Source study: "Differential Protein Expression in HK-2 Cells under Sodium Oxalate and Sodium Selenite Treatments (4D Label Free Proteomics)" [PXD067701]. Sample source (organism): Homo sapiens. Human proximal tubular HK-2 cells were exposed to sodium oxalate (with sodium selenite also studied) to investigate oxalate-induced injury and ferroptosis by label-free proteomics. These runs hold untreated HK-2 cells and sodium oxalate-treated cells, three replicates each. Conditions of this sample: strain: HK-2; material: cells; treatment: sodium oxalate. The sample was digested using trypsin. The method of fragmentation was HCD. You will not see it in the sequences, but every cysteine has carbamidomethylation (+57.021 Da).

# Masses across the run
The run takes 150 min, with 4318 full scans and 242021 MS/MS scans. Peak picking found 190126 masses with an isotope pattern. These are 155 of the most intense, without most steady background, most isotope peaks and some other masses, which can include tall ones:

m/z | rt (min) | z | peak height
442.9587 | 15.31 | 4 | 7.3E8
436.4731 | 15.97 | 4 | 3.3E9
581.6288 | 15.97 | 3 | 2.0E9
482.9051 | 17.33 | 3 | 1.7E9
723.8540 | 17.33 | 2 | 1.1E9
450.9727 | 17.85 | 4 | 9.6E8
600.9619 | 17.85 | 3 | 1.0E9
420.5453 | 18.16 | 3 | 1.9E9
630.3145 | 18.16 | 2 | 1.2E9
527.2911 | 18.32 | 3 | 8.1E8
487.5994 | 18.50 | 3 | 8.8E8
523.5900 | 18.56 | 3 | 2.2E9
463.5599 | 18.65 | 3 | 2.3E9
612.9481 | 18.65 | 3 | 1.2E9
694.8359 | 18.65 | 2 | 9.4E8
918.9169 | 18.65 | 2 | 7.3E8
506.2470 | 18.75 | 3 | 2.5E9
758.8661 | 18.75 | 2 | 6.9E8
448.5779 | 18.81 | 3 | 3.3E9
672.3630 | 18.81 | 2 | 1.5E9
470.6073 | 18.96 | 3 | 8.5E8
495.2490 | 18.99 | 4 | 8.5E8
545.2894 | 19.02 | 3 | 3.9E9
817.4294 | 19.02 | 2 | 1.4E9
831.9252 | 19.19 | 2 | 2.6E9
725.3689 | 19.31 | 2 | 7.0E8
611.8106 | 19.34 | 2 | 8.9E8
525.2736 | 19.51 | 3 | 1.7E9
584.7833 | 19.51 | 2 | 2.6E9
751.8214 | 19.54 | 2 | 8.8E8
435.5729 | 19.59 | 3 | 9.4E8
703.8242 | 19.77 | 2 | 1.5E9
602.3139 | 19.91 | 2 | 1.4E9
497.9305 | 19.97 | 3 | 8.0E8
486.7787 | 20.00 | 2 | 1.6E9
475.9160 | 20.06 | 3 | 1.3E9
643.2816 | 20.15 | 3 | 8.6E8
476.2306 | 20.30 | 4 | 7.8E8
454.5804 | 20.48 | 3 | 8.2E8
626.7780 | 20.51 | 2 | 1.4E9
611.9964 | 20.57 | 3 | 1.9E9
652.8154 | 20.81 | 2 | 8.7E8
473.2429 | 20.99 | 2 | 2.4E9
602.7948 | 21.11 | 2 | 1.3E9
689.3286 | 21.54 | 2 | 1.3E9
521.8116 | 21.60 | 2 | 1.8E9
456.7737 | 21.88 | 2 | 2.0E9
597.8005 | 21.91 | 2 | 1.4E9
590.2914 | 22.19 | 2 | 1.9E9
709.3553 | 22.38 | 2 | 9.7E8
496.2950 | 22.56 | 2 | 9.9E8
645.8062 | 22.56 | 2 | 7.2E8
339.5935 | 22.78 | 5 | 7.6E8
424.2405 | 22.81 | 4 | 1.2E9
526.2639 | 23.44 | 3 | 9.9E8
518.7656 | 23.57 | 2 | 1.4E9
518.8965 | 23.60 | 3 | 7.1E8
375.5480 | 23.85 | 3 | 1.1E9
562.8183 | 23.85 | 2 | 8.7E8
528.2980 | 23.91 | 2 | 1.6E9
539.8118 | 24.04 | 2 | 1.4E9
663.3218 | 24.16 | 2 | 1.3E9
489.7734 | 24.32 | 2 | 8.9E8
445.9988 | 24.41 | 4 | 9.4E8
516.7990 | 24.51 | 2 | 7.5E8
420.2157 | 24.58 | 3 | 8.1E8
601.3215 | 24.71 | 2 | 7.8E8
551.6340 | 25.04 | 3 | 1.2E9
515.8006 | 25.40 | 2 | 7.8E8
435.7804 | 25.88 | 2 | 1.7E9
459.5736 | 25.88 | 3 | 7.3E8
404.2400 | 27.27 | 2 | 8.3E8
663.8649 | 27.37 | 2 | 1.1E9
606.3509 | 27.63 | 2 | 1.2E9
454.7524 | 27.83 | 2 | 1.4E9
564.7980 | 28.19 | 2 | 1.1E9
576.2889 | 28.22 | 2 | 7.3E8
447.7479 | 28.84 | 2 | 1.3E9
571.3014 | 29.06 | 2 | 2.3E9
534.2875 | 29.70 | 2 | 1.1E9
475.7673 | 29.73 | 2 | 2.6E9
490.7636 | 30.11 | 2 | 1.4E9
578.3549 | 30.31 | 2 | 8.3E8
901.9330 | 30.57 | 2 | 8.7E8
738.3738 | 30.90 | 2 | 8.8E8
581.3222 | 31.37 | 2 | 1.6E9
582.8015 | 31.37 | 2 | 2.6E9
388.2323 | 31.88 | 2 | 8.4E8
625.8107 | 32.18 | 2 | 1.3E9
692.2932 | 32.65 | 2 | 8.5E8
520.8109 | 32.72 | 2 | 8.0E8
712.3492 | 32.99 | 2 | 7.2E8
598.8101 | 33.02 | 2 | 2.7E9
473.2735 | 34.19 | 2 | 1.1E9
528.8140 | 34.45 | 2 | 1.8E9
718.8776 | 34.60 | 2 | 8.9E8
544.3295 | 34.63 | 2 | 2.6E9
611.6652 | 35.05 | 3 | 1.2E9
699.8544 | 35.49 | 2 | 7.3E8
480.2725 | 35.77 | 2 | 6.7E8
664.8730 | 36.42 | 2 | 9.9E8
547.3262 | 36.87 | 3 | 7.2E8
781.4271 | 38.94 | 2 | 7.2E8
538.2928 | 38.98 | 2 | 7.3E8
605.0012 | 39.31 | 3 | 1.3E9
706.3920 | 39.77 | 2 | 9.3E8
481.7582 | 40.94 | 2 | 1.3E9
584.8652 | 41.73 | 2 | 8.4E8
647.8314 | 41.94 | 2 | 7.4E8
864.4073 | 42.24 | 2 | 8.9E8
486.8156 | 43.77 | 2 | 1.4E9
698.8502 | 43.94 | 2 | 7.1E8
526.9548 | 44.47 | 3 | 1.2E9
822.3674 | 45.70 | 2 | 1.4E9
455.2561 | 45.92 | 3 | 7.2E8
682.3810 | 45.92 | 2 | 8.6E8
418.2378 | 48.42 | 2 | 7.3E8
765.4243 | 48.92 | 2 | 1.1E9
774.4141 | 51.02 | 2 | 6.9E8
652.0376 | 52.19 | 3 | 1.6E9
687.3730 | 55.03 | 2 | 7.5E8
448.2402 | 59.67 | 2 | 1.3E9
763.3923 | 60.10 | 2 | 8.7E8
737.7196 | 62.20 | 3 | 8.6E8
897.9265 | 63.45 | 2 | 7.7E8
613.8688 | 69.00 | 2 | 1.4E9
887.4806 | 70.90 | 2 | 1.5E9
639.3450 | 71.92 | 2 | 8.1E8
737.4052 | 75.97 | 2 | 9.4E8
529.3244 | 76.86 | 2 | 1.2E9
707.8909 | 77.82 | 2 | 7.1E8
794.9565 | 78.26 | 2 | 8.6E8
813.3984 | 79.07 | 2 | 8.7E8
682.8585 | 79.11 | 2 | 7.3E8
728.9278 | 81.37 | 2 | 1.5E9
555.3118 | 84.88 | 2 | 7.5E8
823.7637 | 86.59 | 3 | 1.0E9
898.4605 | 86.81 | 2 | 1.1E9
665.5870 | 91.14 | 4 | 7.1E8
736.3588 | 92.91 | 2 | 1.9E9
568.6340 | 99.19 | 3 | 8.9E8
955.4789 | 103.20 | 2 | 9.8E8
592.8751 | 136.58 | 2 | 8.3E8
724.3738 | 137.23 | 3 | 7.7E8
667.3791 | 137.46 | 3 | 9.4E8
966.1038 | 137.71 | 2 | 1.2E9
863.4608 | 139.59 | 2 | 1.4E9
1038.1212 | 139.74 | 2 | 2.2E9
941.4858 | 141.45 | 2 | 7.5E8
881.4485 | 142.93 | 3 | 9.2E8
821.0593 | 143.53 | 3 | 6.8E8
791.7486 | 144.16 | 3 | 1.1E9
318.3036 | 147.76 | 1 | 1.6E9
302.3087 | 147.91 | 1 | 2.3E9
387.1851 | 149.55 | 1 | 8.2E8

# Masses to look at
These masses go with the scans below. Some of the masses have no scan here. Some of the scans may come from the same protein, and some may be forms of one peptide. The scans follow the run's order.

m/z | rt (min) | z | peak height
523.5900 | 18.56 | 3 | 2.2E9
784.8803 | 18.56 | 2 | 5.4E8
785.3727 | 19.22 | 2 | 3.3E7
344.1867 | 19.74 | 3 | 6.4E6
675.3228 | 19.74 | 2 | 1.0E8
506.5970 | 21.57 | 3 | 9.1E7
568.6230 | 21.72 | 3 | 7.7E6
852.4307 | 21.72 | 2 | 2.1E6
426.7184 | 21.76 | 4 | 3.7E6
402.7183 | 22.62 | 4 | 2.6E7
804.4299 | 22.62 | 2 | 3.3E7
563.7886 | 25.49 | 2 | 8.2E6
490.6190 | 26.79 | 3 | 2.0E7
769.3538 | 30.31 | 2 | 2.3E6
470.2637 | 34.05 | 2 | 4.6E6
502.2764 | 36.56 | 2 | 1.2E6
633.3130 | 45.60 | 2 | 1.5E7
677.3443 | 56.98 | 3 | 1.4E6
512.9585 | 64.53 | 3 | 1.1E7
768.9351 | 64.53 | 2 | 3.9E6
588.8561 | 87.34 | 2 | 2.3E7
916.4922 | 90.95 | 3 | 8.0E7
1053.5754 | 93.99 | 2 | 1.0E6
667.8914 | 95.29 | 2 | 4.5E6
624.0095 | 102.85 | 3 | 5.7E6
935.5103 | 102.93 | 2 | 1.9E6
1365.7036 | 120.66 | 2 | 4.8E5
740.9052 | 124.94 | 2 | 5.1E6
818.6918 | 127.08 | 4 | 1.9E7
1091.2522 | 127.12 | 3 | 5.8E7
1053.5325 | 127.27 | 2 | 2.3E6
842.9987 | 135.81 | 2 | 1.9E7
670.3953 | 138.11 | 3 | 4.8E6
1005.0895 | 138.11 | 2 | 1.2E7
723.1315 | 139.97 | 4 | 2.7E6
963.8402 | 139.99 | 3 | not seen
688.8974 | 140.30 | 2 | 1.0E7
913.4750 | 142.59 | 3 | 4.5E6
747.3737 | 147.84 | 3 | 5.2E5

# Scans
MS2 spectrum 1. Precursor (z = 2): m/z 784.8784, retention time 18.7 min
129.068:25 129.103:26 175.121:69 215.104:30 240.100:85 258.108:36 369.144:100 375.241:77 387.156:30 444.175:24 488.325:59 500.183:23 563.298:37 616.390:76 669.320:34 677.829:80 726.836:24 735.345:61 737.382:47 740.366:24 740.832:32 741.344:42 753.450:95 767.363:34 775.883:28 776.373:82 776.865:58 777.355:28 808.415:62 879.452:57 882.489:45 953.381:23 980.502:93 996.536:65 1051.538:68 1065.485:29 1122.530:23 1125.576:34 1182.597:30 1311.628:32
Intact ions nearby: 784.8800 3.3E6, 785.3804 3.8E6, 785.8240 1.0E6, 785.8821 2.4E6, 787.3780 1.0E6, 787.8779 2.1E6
Annotation: 175.12: y1, 215.10: b2, 375.24: y3, 444.18: b4, 488.33: y4, 563.30: y9++, 616.39: y5, 669.32: y11-NH3++, 677.83: y11++, 726.84: y12-NH3++, 735.35: y12++, 753.45: y6, 775.88: parent-H2O++, 776.37: parent-NH3++, 882.49: y7, 953.38: b8, 996.54: y8, 1125.58: y9
Rank 1: VDNDENEHQLSLR
ID confidence: 99%
Lower-ranked matches: nothing close

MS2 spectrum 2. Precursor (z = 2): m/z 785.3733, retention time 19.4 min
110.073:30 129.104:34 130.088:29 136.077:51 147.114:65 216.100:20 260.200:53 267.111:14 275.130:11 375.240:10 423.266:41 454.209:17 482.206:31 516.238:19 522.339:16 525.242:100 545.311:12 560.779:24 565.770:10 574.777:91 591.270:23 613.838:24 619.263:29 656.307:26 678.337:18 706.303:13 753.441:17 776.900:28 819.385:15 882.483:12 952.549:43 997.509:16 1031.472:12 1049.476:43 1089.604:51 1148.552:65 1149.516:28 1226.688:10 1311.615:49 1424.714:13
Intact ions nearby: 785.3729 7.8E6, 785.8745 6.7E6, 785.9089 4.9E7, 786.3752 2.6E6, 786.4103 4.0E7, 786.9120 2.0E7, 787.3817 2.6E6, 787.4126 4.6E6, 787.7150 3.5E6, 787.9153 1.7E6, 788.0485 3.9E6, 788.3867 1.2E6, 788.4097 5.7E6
Compared with scan 1, the neutral mass is about 0.99 Da heavier. The peaks in common include scan 1's y3, y6 and y7. Moved by the same mass: scan 1's y8 to 997.51.
Annotation: 110.07: imm H, 375.24: y3, 753.44: y6, 882.48: y7, 997.51: y8
Rank 1: VDNDEN[Deamidated]EHQLSLR
ID confidence: 65%
Lower-ranked matches: nothing close

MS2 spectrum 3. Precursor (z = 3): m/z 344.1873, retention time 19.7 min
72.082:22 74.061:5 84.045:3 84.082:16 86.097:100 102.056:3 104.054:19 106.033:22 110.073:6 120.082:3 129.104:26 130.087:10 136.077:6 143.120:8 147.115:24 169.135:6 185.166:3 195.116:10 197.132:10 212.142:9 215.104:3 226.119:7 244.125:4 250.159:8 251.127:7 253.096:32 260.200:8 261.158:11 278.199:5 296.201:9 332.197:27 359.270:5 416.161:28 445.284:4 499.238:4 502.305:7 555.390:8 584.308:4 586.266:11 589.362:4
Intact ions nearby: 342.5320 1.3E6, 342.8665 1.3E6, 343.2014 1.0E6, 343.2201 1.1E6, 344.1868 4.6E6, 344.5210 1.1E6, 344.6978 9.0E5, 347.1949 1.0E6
Annotation: 74.06: y1++, 84.08: imm K-NH3, 86.10: imm L/I, 110.07: imm H, 129.10: y1-H2O, 130.09: y1-NH3, 136.08: imm Y, 147.12: y1, 253.10: b2, 261.16: y2, 332.20: y3, 416.16: b3, 445.28: y4, 502.31: y5, 586.27: b5
Rank 1: DHYLGLANK
ID confidence: 99%
Lower-ranked matches: nothing close

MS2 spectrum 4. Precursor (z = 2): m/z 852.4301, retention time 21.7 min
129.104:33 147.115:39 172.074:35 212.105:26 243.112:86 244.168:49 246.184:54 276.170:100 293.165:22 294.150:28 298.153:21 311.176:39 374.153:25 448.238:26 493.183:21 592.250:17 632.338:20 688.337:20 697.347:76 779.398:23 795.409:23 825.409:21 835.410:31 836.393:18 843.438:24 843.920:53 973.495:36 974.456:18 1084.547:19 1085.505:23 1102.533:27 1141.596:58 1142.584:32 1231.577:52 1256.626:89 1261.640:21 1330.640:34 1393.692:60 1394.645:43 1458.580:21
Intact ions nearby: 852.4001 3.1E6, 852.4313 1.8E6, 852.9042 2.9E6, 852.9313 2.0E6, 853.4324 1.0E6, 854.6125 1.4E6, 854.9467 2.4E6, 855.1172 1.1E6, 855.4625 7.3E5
Annotation: 212.11: b2, 276.17: y2, 293.17: b3-H2O, 294.15: b3-NH3, 311.18: b3, 448.24: b4, 688.34: y12-H2O++, 697.35: y12++, 795.41: y14++, 843.92: parent-NH3++, 1141.60: y10, 1256.63: y11, 1393.69: y12
Rank 1: NPVHN[Deamidated]GHALLMQDTR
ID confidence: 90%
Lower-ranked matches: nothing close

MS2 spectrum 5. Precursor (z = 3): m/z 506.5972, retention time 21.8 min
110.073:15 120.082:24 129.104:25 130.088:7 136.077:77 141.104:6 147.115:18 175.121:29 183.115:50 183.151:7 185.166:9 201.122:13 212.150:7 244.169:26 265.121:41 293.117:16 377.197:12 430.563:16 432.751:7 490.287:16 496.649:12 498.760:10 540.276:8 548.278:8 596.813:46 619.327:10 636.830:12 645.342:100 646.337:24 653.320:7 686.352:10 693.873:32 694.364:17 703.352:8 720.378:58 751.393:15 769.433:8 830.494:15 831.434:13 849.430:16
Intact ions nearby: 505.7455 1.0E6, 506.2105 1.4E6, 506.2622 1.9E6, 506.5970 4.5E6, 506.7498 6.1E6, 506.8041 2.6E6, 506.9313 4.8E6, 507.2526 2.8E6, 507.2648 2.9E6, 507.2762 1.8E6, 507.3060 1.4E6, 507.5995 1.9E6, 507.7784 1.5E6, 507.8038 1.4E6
Annotation: 175.12: y1, 430.56: y12+++, 540.28: y5-NH3, 548.28: y10++, 596.81: y11++, 636.83: y12-NH3++, 645.34: y12++, 693.87: y13++, 751.39: y7
Rank 1: MPPPGMRPPPPGMR
ID confidence: 90%
Lower-ranked matches: nothing close

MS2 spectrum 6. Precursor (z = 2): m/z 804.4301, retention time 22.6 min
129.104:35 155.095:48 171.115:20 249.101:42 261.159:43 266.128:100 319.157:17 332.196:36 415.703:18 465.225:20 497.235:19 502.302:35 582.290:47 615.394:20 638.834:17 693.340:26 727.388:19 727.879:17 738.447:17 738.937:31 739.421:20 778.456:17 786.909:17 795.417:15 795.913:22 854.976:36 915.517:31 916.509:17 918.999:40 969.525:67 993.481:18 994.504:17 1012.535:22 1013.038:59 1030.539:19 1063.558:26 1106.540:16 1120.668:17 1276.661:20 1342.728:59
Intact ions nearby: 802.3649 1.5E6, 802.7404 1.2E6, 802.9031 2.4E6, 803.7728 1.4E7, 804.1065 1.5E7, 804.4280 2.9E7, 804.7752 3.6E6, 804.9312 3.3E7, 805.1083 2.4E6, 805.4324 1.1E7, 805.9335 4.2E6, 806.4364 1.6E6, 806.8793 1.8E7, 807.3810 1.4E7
Compared with scan 3, this peptide measures about 577.31 Da heavier. Recurring here: scan 3's y2, y3 and y5.
Annotation: 129.10: y1-H2O, 171.12: LG internal, 249.10: b2-NH3, 261.16: y2, 266.13: b2, 319.16: b3-H2O, 332.20: y3, 415.70: b7++, 465.23: b4, 497.24: b8++, 502.30: y5, 582.29: b10++, 615.39: y6, 638.83: b11++, 693.34: b6, 727.39: y13-NH3++, 778.46: y7, 795.42: parent-H2O++, 795.91: parent-NH3++, 915.52: y8, 1012.54: y9-H2O, 1030.54: y9, 1106.54: b9, 1276.66: b11, 1342.73: y12
Rank 1: HQAQIDHYLGLANK
ID confidence: 99%
Lower-ranked matches: nothing close

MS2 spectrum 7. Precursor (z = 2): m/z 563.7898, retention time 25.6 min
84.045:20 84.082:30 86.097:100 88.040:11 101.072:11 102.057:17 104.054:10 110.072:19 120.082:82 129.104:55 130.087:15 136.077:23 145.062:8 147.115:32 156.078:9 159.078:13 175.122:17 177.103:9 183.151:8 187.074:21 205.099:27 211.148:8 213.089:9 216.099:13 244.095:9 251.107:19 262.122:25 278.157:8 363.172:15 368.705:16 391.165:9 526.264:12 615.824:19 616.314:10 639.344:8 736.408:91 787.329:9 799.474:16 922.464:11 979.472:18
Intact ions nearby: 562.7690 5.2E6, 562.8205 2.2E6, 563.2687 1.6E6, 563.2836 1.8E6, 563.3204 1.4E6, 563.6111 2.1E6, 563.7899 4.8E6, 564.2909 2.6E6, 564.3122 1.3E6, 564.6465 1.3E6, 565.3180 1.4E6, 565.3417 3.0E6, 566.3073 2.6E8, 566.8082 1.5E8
Annotation: 84.05: imm E-H2O, 86.10: imm L/I, 102.06: imm E, 120.08: imm F, 136.08: imm Y, 159.08: GE-CO internal, 175.12: y1, 177.10: a2, 183.15: PL-CO internal, 187.07: GE internal, 205.10: b2, 211.15: PL internal, 244.10: GGE internal, 251.11: SY internal, 262.12: b3, 368.71: y6++, 391.17: b4, 526.26: y4, 639.34: y5, 736.41: y6, 922.46: y8, 979.47: y9
Rank 1: FGGEPLSYTR
ID confidence: 99%
Lower-ranked matches: nothing close

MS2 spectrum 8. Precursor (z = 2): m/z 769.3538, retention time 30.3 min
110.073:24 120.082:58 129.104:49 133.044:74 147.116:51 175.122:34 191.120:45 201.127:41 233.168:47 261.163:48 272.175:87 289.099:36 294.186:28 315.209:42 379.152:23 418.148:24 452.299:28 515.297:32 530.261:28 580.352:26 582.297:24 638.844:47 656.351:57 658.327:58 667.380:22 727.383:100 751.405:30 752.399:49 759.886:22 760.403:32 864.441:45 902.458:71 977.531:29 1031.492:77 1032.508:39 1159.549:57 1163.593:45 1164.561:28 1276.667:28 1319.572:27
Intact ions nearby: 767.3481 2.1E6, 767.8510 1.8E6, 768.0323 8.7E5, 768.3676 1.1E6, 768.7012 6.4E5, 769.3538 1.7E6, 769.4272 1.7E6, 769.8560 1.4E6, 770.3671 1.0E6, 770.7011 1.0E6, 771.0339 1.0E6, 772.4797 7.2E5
Annotation: 120.08: imm F, 133.04: imm C(cam), 175.12: y1, 191.12: a2, 272.18: y2, 379.15: b3, 530.26: y4, 658.33: y5, 902.46: y7, 1031.49: y8, 1159.55: y9, 1319.57: y10
Rank 1: AFCQEMLQEEPR
ID confidence: 99%
Lower-ranked matches: nothing close

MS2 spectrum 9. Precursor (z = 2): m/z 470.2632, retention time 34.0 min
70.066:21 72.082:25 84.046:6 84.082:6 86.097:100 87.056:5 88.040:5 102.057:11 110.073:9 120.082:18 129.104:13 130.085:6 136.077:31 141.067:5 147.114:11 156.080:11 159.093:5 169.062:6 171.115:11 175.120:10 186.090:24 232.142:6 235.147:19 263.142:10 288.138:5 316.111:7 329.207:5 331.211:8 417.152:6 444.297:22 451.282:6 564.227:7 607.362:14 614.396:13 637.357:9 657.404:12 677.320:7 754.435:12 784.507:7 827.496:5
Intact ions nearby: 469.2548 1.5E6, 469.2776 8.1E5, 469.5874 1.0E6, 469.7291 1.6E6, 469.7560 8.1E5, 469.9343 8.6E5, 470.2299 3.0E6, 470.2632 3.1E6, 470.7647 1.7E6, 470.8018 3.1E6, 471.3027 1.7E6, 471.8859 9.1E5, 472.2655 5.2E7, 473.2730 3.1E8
Annotation: 72.08: imm V, 86.10: imm L/I, 87.06: imm N, 120.08: imm F, 136.08: imm Y, 169.06: b2-NH3, 175.12: y1, 186.09: b2, 232.14: y2, 331.21: y3, 444.30: y4, 607.36: y5, 754.44: y6
Rank 1: ANFYIVGR
ID confidence: 99%
Lower-ranked matches: nothing close

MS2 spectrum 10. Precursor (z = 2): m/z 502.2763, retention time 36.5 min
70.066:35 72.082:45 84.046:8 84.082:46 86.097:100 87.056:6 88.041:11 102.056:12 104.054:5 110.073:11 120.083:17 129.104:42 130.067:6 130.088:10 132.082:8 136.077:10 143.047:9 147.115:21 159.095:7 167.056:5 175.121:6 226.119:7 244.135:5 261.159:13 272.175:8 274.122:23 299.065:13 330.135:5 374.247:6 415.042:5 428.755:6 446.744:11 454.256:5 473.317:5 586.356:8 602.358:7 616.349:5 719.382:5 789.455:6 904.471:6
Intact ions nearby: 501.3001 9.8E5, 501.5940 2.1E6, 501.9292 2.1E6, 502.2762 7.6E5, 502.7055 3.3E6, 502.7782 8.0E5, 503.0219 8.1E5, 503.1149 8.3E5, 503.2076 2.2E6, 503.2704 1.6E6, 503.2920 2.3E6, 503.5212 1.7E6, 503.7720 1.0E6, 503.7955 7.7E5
Annotation: 72.08: imm V, 84.08: imm K-NH3, 86.10: imm L/I, 88.04: imm D, 129.10: y1-H2O, 130.09: y1-NH3, 147.12: y1, 330.14: b3, 904.47: y8
Rank 1: VDDLVDSLK
ID confidence: 35%
Lower-ranked matches: nothing close

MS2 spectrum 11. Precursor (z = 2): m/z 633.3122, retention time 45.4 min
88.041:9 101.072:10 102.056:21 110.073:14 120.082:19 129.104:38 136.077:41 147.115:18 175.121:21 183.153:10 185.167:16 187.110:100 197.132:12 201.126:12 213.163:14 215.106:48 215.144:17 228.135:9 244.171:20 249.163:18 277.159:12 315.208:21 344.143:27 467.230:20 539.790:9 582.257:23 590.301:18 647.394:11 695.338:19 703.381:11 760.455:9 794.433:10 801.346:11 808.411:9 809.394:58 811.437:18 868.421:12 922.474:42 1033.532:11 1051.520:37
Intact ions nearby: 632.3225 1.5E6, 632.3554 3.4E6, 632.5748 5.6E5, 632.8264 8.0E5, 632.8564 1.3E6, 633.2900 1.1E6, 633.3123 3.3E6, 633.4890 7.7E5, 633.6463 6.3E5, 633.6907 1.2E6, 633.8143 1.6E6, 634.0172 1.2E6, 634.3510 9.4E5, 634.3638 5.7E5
Annotation: 88.04: a1, 102.06: imm E, 136.08: imm Y, 175.12: y1, 187.11: a2, 215.11: b2, 228.14: LN internal, 344.14: b3, 467.23: y3, 582.26: y4, 695.34: y5, 809.39: y6, 922.47: y7, 1051.52: y8
Rank 1: DVELNLDYER
ID confidence: 99%
Lower-ranked matches: nothing close

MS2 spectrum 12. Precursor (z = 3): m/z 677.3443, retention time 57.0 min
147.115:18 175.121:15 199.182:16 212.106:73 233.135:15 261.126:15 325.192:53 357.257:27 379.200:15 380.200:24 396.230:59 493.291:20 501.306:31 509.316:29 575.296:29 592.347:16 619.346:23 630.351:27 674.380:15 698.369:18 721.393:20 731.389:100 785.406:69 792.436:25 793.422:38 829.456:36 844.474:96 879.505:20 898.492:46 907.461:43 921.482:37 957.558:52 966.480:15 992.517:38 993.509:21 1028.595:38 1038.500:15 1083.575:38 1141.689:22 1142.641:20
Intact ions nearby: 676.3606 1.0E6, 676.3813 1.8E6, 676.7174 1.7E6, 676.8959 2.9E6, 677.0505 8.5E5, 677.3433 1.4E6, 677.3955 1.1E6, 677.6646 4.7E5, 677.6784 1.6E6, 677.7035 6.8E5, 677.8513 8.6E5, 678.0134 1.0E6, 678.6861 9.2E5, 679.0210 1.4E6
Annotation: 147.12: y1, 357.26: y3, 380.20: b3, 493.29: b4, 501.31: y5, 592.35: b5, 630.35: y6, 721.39: b6, 792.44: b7, 793.42: y7, 907.46: y8, 921.48: b8, 992.52: b9, 1038.50: y9
Rank 1: ELHIVEAEAMNYEGSPIK
ID confidence: 98%
Lower-ranked matches: nothing close

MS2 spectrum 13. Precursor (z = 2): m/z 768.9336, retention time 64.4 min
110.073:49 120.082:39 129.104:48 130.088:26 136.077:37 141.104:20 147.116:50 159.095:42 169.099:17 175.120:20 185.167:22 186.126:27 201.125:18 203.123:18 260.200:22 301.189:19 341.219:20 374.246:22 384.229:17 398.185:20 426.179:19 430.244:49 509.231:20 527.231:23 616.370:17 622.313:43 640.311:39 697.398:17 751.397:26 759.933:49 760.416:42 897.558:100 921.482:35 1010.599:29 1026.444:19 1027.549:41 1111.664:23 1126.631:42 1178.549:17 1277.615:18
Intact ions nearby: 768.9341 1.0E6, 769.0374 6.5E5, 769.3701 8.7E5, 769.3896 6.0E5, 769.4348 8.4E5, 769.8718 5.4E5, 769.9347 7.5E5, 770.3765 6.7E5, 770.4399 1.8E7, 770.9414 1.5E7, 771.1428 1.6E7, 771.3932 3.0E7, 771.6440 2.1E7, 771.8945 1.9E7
Annotation: 110.07: imm H, 129.10: y1-H2O, 130.09: y1-NH3, 147.12: y1, 260.20: y2, 374.25: y3, 398.19: a5, 426.18: b5, 527.23: b6, 616.37: y5, 622.31: b7-H2O, 640.31: b7, 759.93: parent-H2O++, 760.42: parent-NH3++, 897.56: y8, 921.48: b10, 1111.66: y10
Rank 1: GSGSHTLPALLENLK
ID confidence: 90%
Lower-ranked matches: nothing close

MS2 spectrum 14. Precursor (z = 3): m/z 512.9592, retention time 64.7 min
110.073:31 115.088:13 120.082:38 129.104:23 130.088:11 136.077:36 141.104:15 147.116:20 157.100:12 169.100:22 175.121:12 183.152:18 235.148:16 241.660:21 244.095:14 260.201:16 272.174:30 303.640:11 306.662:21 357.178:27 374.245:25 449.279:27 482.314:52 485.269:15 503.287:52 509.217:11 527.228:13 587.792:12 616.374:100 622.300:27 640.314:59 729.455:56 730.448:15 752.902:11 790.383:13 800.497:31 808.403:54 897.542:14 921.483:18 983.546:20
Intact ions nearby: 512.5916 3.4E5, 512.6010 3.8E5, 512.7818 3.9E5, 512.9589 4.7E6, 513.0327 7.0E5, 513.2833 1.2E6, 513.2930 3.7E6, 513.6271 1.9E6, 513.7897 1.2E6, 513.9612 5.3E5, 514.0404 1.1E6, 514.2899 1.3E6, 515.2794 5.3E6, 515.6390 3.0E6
The same neutral mass as scan 13, at another charge and at about the same time. Recurring here: that scan's b6, b7, b10, y1, y2, y3, y5 and y8.
Annotation: 110.07: imm H, 129.10: y1-H2O, 130.09: y1-NH3, 141.10: PA-CO internal, 147.12: y1, 169.10: PA internal, 244.10: EN internal, 260.20: y2, 357.18: LEN internal, 374.25: y3, 449.28: y8++, 485.27: y4-H2O, 503.29: y4, 509.22: b6-H2O, 527.23: b6, 616.37: y5, 622.30: b7-H2O, 640.31: b7, 729.46: y6, 790.38: b9-H2O, 800.50: y7, 808.40: b9, 897.54: y8, 921.48: b10
Rank 1: GSGSHTLPALLENLK
ID confidence: 99%
Lower-ranked matches: nothing close

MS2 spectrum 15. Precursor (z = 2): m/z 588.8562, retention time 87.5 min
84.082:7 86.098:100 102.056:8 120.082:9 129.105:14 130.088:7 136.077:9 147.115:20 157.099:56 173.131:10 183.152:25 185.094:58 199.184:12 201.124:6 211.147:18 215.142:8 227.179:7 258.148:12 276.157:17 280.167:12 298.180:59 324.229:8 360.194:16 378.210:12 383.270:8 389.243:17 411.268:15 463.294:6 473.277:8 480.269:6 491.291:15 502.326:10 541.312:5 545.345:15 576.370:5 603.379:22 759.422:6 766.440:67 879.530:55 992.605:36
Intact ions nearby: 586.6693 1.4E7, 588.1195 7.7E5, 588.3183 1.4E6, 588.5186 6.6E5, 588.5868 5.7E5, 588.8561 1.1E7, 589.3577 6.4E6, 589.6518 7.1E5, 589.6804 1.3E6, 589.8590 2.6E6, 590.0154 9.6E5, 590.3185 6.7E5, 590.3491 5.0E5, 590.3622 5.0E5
Annotation: 84.08: imm K-NH3, 86.10: imm L/I, 102.06: imm E, 129.11: y1-H2O, 130.09: y1-NH3, 136.08: imm Y, 147.12: y1, 157.10: a2, 183.15: PL-CO internal, 185.09: b2, 199.18: LL-CO internal, 211.15: PL internal, 215.14: TL internal, 227.18: LL internal, 258.15: y2-H2O, 276.16: y2, 280.17: b3-H2O, 298.18: b3, 324.23: PLL internal, 360.19: LYT-H2O internal, 378.21: LYT internal, 383.27: a4, 389.24: y3, 411.27: b4, 491.29: LLYT internal, 502.33: y4, 545.35: y9++, 603.38: y5, 766.44: y6, 879.53: y7, 992.61: y8
Rank 1: SPLLYTLIEK
ID confidence: 99%
Lower-ranked matches: nothing close

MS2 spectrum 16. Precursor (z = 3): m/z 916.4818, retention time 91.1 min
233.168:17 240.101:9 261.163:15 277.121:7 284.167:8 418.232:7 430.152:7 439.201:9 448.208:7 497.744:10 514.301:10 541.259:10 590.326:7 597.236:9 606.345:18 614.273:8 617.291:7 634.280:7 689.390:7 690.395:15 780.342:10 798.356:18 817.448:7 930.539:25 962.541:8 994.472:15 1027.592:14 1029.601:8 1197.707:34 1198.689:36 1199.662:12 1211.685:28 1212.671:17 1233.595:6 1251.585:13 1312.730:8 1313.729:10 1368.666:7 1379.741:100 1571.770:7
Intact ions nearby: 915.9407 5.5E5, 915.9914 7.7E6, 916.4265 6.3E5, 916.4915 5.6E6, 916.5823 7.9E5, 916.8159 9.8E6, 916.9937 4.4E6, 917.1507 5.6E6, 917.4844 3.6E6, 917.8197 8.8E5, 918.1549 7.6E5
Annotation: 284.17: SPV internal, 418.23: y4, 514.30: y11++, 597.24: b5-NH3, 606.35: y13++, 614.27: b5, 690.40: y15++, 780.34: b7-H2O, 798.36: b7, 817.45: y9, 930.54: y10, 994.47: b9, 1027.59: y11, 1211.69: y13, 1251.59: b12-H2O, 1368.67: b13
Rank 1: QPSWDPSPVSSTVPAPSPLSAAAVSPSK
ID confidence: 90%
Lower-ranked matches: nothing close

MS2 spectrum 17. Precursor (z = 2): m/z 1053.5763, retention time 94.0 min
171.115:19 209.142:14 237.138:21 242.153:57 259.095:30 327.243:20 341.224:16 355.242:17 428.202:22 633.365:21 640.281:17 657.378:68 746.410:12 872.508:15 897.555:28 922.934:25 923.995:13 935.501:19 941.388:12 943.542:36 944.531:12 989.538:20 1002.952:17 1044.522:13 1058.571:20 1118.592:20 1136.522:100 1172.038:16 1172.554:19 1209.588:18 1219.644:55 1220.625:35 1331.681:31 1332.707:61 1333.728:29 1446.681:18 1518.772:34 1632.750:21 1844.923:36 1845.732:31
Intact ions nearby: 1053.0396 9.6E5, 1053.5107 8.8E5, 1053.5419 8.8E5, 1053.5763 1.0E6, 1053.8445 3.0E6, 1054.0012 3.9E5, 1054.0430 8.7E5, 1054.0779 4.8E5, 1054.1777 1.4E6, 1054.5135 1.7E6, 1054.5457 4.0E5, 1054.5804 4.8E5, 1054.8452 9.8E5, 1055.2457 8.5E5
Annotation: 209.14: a2, 237.14: b2, 897.56: y8, 935.50: y17++, 1209.59: b11
Rank 1: HVFWGSGSHTLPALLENLK
ID confidence: 55%
Lower-ranked matches: LQIDEQLRQIGSRSYSGR (confidence 5%)

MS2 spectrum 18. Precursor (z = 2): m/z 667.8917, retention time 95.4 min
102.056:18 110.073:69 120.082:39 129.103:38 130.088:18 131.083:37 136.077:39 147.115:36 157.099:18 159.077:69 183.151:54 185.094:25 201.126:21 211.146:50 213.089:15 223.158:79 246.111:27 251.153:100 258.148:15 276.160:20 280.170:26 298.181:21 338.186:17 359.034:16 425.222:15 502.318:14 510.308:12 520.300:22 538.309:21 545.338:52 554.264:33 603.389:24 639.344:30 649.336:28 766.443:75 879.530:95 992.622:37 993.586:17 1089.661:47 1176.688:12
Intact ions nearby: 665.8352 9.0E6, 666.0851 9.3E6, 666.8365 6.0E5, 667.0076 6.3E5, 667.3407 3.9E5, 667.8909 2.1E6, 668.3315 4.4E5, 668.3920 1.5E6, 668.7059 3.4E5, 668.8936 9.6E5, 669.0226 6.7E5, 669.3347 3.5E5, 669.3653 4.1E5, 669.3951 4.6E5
Against scan 15, the neutral mass is about 158.07 Da heavier. Recurring here: that scan's y1, y2, y4, y5, y6, y7, y8 and y9++.
Annotation: 102.06: imm E, 129.10: y1-H2O, 130.09: y1-NH3, 131.08: a2, 136.08: imm Y, 147.12: y1, 157.10: SP-CO internal, 159.08: b2, 183.15: PL-CO internal, 185.09: SP internal, 211.15: PL internal, 246.11: b3, 258.15: y2-H2O, 276.16: y2, 280.17: SPL-H2O internal, 298.18: SPL internal, 502.32: y4, 545.34: y9++, 603.39: y5, 766.44: y6, 879.53: y7, 992.62: y8, 1089.66: y9, 1176.69: y10
Rank 1: SASPLLYTLIEK
ID confidence: 99%
Lower-ranked matches: nothing close

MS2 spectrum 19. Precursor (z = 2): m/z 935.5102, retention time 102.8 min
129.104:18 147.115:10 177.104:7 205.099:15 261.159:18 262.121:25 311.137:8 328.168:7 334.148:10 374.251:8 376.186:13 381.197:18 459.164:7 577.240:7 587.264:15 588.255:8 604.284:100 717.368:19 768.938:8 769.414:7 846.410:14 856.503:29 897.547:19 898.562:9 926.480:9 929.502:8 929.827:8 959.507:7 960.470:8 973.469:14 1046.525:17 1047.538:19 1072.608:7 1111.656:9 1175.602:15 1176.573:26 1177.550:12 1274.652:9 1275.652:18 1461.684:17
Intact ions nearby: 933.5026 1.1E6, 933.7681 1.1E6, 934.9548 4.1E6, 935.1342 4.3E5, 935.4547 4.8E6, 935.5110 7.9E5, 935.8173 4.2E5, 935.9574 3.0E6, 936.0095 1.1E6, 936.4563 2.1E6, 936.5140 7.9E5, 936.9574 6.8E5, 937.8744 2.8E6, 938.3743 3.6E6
Compared with scan 14, this peptide measures about 333.15 Da heavier. Recurring here: that scan's y1, y3 and y8. Moved by the same mass: scan 14's b7 to 973.47 (b9 here).
Annotation: 129.10: y1-H2O, 147.12: y1, 334.15: b2, 374.25: y3, 768.94: y15++, 897.55: y8, 926.48: parent-H2O++, 973.47: b9, 1111.66: y10
Rank 1: FWGSGSHTLPALLENLK
ID confidence: 60%
Lower-ranked matches: nothing close

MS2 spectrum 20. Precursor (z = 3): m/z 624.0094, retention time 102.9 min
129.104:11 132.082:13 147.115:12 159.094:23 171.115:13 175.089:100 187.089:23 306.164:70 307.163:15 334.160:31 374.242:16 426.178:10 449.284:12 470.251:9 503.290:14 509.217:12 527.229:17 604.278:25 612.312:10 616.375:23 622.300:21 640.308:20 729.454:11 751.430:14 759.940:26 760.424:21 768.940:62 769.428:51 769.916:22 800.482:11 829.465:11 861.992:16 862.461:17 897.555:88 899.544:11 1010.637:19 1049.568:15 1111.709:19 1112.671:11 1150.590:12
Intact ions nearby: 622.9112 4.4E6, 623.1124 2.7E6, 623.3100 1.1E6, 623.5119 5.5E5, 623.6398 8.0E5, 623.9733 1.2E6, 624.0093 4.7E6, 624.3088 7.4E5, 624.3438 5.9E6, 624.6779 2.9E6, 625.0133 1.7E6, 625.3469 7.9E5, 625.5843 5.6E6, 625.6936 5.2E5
Against scan 14, this peptide measures about 333.15 Da heavier. Shared peaks include scan 14's y1, y3, y4, y5, y6, y8 and y8++.
Annotation: 129.10: y1-H2O, 147.12: y1, 159.09: imm W, 306.16: a2, 334.16: b2, 374.24: y3, 449.28: y8++, 503.29: y4, 616.38: y5, 729.45: y6, 759.94: y15-H2O++, 760.42: y15-NH3++, 768.94: y15++, 862.46: b16++, 897.56: y8, 1010.64: y9
Rank 1: FWGSGSHTLPALLENLK
ID confidence: 99%
Lower-ranked matches: nothing close

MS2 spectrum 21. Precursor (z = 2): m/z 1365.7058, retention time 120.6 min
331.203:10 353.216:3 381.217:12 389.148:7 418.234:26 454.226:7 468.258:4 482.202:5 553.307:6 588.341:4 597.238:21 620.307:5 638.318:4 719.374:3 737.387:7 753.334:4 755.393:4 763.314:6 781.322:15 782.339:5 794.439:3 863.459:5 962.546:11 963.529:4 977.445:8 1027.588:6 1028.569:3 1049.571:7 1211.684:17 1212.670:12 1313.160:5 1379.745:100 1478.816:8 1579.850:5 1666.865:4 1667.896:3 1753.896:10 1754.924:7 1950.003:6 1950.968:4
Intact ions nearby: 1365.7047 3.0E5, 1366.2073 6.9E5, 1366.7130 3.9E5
Against scan 16, this peptide measures about 17.03 Da lighter. Shared peaks include that scan's y4, y11 and y13. Moved by the same mass: that scan's b5 to 597.24, b7 to 781.32, b9 to 977.45.
Annotation: 331.20: y3, 381.22: PSPV internal, 389.15: SWD internal, 418.23: y4, 482.20: b4, 553.31: PSPLSA internal, 588.34: y6, 597.24: b5, 763.31: b7-H2O, 781.32: b7, 977.45: b9, 1027.59: y11, 1211.68: y13, 1379.75: y15, 1478.82: y16, 1579.85: y17
Rank 1: [Gln->pyro-Glu]-QPSWDPSPVSSTVPAPSPLSAAAVSPSK
ID confidence: 90%
Lower-ranked matches: nothing close

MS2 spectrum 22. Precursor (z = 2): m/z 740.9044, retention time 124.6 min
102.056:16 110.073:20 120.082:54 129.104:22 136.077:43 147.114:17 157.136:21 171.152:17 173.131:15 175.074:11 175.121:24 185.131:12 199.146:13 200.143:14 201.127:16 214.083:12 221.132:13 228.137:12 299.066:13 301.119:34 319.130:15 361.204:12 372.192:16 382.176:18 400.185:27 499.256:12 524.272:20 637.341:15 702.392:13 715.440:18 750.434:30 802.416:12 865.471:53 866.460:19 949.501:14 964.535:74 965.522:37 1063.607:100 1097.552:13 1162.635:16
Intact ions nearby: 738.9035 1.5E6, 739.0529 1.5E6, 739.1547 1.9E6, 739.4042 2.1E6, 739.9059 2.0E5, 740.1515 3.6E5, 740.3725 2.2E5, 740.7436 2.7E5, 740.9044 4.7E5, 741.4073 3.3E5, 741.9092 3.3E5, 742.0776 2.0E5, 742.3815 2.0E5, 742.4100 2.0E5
Annotation: 136.08: imm Y, 171.15: VV-CO internal, 175.07: b2, 175.12: y1, 199.15: VV internal, 214.08: b3-H2O, 301.12: b4-H2O, 319.13: b4, 361.20: y2, 400.19: b5-H2O, 499.26: b6-H2O, 524.27: y3, 637.34: y4, 750.43: y5, 865.47: y6, 964.54: y7, 1063.61: y8
Rank 1: SSGSVVVDLLYWR
ID confidence: 99%
Lower-ranked matches: nothing close

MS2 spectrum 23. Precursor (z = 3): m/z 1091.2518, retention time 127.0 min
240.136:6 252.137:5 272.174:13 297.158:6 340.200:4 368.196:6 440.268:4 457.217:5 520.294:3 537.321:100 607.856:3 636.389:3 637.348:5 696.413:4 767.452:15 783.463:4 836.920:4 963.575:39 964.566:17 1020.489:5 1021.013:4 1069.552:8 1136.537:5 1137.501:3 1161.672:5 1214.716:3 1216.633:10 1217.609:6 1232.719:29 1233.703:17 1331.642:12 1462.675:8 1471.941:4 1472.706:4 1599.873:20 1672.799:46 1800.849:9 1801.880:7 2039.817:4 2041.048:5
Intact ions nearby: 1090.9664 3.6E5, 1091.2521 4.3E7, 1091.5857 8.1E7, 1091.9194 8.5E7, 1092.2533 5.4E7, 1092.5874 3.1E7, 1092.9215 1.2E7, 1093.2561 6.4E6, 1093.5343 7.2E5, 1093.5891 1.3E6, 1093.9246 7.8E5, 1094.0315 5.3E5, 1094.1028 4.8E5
Annotation: 240.14: PAA internal, 272.17: y2, 297.16: PAAG internal, 340.20: b8-NH3++, 368.20: PAAGA internal, 440.27: y4, 457.22: PLMD internal, 520.29: y5-NH3, 537.32: y5, 607.86: b14-H2O++, 636.39: y6, 696.41: b8, 767.45: b9, 783.46: y7, 836.92: y15++, 963.58: b11, 1020.49: y20++, 1069.55: y10, 1161.67: b13, 1214.72: b14-H2O, 1216.63: y11, 1232.72: b14, 1331.64: y12, 1462.68: y13, 1599.87: b19, 1672.80: y15, 1800.85: y17
Rank 1: KPAAGLSAAPVPTAPAAGAPLMDFGNDFVPPAPR
ID confidence: 90%
Lower-ranked matches: nothing close

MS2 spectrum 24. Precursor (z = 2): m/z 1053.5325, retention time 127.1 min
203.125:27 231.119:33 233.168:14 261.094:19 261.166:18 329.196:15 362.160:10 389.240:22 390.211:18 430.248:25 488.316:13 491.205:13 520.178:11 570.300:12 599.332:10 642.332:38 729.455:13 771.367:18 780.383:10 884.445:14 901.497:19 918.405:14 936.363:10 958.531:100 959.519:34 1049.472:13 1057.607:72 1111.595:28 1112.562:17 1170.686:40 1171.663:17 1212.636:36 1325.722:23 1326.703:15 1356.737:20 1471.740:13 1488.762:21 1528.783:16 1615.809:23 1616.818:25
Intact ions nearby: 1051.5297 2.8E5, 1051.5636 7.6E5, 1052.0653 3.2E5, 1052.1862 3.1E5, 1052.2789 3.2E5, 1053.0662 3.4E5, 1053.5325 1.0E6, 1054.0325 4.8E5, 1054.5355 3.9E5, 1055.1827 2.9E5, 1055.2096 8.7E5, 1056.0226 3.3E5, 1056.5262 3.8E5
Annotation: 203.13: a2, 231.12: b2, 261.09: ME internal, 362.16: b3, 389.24: y3, 488.32: y4, 491.21: b4, 599.33: y5-NH3, 729.46: y6, 901.50: y8, 936.36: b8, 958.53: y9, 1057.61: y10, 1170.69: y11, 1356.74: y12, 1528.78: y14, 1615.81: y15, 1616.82: y15 isotope
Rank 1: MVMESGDWLVGGDLQVLEK
ID confidence: 99%
Lower-ranked matches: nothing close

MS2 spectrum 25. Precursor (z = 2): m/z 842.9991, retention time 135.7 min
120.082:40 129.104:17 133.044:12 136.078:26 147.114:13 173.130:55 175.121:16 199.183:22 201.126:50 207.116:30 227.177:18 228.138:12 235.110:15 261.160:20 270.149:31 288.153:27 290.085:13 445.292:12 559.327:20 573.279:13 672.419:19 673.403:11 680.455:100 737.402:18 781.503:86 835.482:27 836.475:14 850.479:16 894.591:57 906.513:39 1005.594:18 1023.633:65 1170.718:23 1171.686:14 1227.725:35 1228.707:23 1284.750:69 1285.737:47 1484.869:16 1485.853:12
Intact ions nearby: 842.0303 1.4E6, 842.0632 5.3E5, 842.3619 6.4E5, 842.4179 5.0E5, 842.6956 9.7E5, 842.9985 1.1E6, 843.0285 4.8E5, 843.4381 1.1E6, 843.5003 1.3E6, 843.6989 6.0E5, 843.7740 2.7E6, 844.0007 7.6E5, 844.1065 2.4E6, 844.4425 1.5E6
Annotation: 120.08: imm F, 173.13: a2, 175.12: y1, 201.13: b2, 228.14: LGG internal, 270.15: b3-H2O, 680.46: y6, 781.50: y7, 894.59: y8, 1023.63: y9, 1227.73: y11, 1284.75: y12, 1484.87: y14
Rank 1: TVSLGGFEITPPVVLR
ID confidence: 99%
Lower-ranked matches: nothing close

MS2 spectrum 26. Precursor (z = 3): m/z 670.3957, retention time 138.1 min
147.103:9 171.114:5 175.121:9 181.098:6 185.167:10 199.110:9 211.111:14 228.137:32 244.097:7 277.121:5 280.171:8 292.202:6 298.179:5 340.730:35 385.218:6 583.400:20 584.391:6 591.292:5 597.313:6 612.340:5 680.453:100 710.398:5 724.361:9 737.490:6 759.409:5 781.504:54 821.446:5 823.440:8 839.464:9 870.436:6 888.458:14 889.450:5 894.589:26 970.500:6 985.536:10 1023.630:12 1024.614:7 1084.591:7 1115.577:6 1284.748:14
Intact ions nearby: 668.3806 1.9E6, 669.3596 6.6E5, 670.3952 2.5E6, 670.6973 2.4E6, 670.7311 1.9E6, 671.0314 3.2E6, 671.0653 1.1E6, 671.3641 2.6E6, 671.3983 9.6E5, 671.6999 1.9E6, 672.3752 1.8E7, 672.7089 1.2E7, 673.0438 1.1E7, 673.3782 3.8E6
Relative to scan 25, this peptide measures about 324.18 Da heavier. The peaks in common include scan 25's y1, y6, y7, y8, y9 and y12.
Annotation: 171.11: LG internal, 175.12: y1, 181.10: PT-H2O internal, 199.11: PT internal, 211.11: b2-NH3, 228.14: b2, 277.12: FE internal, 280.17: PTV-H2O internal, 292.20: y5++, 298.18: PTV internal, 340.73: y6++, 583.40: y5, 612.34: b6, 680.45: y6, 781.50: y7, 839.46: b9, 894.59: y8, 1023.63: y9, 1115.58: b11, 1284.75: y12
Rank 1: VQPTVSLGGFEITPPVVLR
ID confidence: 99%
Lower-ranked matches: nothing close

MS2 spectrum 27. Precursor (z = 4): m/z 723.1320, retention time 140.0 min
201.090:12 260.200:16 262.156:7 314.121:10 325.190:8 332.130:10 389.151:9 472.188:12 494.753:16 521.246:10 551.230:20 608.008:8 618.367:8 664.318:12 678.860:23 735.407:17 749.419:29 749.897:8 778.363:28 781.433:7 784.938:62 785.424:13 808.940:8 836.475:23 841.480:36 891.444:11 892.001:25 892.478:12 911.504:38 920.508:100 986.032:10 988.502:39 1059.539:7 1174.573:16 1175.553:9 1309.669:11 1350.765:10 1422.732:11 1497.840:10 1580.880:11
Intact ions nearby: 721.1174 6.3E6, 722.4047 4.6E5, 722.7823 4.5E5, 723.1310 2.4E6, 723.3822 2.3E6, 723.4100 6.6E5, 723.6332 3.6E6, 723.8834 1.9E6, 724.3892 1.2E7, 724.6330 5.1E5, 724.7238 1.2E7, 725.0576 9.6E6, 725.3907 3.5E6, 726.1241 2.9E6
Annotation: 262.16: y2, 325.19: PLN internal, 494.75: y8++, 521.25: PFFE internal, 551.23: y4, 664.32: y5, 678.86: b12++, 735.41: b13++, 778.36: y6, 808.94: b14++, 836.48: b8, 891.44: y7, 988.50: y8, 1059.54: y9, 1174.57: y10
Rank 1: KIHESAGLPFFEIFVDAPLNICESR
ID confidence: 99%
Lower-ranked matches: nothing close

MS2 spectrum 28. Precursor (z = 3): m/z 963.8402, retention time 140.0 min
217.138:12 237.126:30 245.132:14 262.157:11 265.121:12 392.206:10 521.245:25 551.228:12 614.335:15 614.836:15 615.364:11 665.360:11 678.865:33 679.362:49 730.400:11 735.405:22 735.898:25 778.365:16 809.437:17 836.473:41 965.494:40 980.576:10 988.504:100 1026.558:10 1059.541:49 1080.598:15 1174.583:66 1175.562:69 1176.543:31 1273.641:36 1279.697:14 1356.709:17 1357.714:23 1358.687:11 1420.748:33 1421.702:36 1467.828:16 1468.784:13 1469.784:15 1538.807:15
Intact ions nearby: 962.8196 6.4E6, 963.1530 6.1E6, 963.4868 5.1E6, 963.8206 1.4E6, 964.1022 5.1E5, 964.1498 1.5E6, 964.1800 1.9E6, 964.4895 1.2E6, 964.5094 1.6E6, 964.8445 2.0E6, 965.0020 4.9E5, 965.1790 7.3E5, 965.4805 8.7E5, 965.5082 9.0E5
Same neutral mass as scan 27, in a different charge state and at about the same time. Recurring here: scan 27's b12++, b13++, y2, y4, y6, y8, y9 and y10.
Annotation: 245.13: y2-NH3, 262.16: y2, 521.25: PFFE internal, 551.23: y4, 614.34: b11++, 614.84: b11++ isotope, 678.87: b12++, 679.36: b12++ isotope, 735.41: b13++, 778.37: y6, 836.47: b8, 988.50: y8, 1059.54: y9, 1080.60: b10, 1174.58: y10, 1273.64: y11, 1356.71: b12, 1357.71: b12 isotope, 1469.78: b13
Rank 1: KIHESAGLPFFEIFVDAPLNICESR
ID confidence: 90%
Lower-ranked matches: nothing close

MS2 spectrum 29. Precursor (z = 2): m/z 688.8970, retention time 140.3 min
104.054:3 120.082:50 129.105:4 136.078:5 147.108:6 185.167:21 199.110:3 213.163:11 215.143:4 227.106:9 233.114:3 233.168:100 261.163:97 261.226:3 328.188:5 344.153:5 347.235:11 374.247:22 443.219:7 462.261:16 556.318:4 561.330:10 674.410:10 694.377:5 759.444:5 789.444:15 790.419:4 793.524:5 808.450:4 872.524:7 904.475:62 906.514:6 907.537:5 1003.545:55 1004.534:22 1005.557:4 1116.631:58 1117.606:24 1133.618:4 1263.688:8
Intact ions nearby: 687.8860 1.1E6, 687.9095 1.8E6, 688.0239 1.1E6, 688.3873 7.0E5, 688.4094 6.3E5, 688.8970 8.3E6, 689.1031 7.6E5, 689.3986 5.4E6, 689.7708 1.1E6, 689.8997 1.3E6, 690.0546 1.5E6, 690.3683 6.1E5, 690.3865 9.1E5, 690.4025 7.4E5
Annotation: 120.08: imm F, 129.11: y1-H2O, 185.17: LV-CO internal, 213.16: LV internal, 233.17: a2, 261.16: b2, 328.19: LVD internal, 347.24: y3, 374.25: b3, 443.22: LVDD internal, 462.26: y4, 561.33: y5, 674.41: y6, 789.44: y7, 904.48: y8, 1003.55: y9, 1116.63: y10, 1117.61: b10, 1263.69: y11
Rank 1: LFLVDDLVDSLK
ID confidence: 99%
Lower-ranked matches: nothing close

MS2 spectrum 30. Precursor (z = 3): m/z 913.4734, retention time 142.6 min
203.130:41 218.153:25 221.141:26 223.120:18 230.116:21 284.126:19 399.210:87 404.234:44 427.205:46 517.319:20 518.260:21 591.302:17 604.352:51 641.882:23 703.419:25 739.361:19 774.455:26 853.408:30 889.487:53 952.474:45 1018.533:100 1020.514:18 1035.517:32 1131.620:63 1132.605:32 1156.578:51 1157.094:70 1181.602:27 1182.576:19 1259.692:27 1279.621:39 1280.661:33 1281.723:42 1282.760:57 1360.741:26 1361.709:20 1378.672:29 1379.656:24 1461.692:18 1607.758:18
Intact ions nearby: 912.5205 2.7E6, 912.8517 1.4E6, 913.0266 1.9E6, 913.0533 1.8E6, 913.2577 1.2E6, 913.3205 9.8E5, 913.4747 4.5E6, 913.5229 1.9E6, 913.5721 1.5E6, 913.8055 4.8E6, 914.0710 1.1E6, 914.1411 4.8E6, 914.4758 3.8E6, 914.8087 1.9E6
Annotation: 404.23: y3, 517.32: y4, 774.46: y6, 889.49: y7, 1018.53: y8, 1131.62: y9, 1360.74: b12, 1378.67: y11
Rank 1: VFTPEEAVNFILSCLEDEKIQTR
ID confidence: 90%
Lower-ranked matches: nothing close

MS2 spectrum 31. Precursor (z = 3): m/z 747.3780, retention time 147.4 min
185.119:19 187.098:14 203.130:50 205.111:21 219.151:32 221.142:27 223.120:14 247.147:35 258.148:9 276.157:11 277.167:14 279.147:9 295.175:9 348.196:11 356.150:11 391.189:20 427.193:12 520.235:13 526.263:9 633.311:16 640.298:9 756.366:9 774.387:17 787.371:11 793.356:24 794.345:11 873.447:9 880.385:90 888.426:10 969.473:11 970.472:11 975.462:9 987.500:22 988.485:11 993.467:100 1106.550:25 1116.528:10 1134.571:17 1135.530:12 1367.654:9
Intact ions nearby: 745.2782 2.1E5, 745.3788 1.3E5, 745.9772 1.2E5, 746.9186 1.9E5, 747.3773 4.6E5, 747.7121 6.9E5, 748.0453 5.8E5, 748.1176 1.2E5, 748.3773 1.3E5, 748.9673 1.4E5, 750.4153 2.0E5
Annotation: 219.15: a2, 247.15: b2, 258.15: y2-H2O, 276.16: y2, 348.20: b3, 356.15: PEE internal, 391.19: y3, 520.24: y4, 633.31: y5, 640.30: PEEAVN internal, 756.37: b7-H2O, 774.39: b7, 793.36: y6, 873.45: b8, 880.39: y7, 969.47: b9-H2O, 970.47: b9-NH3, 975.46: y8-H2O, 987.50: b9, 988.49: y17-H2O++, 993.47: y8, 1106.55: y9, 1116.53: b10-H2O, 1134.57: b10, 1367.65: y11
Rank 1: VFTPEEAVNFILSCLEDEK
ID confidence: 99%
Lower-ranked matches: nothing close

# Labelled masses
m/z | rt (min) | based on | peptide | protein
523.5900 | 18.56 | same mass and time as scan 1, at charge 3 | VDNDENEHQLSLR | NPM1
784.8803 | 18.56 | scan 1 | VDNDENEHQLSLR | NPM1
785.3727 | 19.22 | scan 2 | VDNDEN[Deamidated]EHQLSLR (uncertain) | NPM1, if the peptide is right
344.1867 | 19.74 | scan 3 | DHYLGLANK | RTN4
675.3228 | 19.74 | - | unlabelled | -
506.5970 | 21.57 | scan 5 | MPPPGMRPPPPGMR | SNRPB
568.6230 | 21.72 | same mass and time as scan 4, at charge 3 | NPVHN[Deamidated]GHALLMQDTR | PAPSS2
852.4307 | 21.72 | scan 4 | NPVHN[Deamidated]GHALLMQDTR | PAPSS2
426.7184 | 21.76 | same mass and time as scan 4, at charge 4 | NPVHN[Deamidated]GHALLMQDTR | PAPSS2
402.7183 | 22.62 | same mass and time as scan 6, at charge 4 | HQAQIDHYLGLANK | RTN4
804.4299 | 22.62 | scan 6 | HQAQIDHYLGLANK | RTN4
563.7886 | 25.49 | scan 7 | FGGEPLSYTR | TFRC
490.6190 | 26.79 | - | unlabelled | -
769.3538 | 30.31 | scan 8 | AFCQEMLQEEPR | RDH14
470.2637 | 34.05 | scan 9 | ANFYIVGR | PAPSS2 (or a close relative)
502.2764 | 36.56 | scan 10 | VDDLVDSLK (only a guess) | RTN4, if the peptide is right
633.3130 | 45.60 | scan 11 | DVELNLDYER | TFRC
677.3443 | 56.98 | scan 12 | ELHIVEAEAMNYEGSPIK | NPM1
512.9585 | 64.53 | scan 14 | GSGSHTLPALLENLK | TFRC
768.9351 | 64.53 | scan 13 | GSGSHTLPALLENLK | TFRC
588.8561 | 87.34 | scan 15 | SPLLYTLIEK | TFRC
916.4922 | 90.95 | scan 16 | QPSWDPSPVSSTVPAPSPLSAAAVSPSK | RTN4
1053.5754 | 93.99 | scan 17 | HVFWGSGSHTLPALLENLK (uncertain) | TFRC, if the peptide is right
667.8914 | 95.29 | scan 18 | SASPLLYTLIEK | TFRC
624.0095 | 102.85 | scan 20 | FWGSGSHTLPALLENLK | TFRC
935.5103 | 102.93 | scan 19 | FWGSGSHTLPALLENLK (uncertain) | TFRC, if the peptide is right
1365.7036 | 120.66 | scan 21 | [Gln->pyro-Glu]-QPSWDPSPVSSTVPAPSPLSAAAVSPSK | RTN4
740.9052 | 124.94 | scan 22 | SSGSVVVDLLYWR | a variant or close relative of RTN4
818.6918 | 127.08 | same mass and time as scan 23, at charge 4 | KPAAGLSAAPVPTAPAAGAPLMDFGNDFVPPAPR | RTN4
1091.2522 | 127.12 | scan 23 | KPAAGLSAAPVPTAPAAGAPLMDFGNDFVPPAPR | RTN4
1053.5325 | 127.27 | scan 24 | MVMESGDWLVGGDLQVLEK | PAPSS2
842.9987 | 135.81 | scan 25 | TVSLGGFEITPPVVLR | NPM1
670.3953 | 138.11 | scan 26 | VQPTVSLGGFEITPPVVLR | NPM1
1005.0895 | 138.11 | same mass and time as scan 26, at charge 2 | VQPTVSLGGFEITPPVVLR | NPM1
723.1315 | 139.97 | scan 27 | KIHESAGLPFFEIFVDAPLNICESR | PAPSS2
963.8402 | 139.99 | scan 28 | KIHESAGLPFFEIFVDAPLNICESR | PAPSS2
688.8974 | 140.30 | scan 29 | LFLVDDLVDSLK | RTN4
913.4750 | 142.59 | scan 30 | VFTPEEAVNFILSCLEDEKIQTR | ILKAP
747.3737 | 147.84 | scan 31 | VFTPEEAVNFILSCLEDEK | ILKAP

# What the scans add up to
- Scans 1, 12, 25 and 26: 4 peptides of Nucleophosmin (NPM1, P06748). These scans cover residues 33-45, 56-73 and 83-101 of its 294 residues. Scan 2 may belong here too.
- Scans 3, 6, 16, 21, 22, 23 and 29: 6 peptides of Reticulon-4 (RTN4, Q9NQC3) or of its close relatives. Scan 10 may belong here too.
- Scans 4, 9, 24, 27 and 28: 4 peptides of Bifunctional 3'-phosphoadenosine 5'-phosphosulfate synthase 2 (PAPSS2, O95340). These scans cover residues 134-158, 358-376, 412-426 and 505-512 of its 614 residues. 1 of the peptides could also come from a close relative.
- Scans 7, 11, 13, 14, 15, 18 and 20: 6 peptides of Transferrin receptor protein 1 (TFRC, P02786). These scans cover residues 13-22, 497-508, 604-613 and 701-717 of its 760 residues. Scans 17 and 19 may belong here too.
- Scans 30 and 31: 2 peptides of Integrin-linked kinase-associated serine/threonine phosphatase 2C (ILKAP, Q9H0C8). These scans cover residues 331-353 of its 392 residues.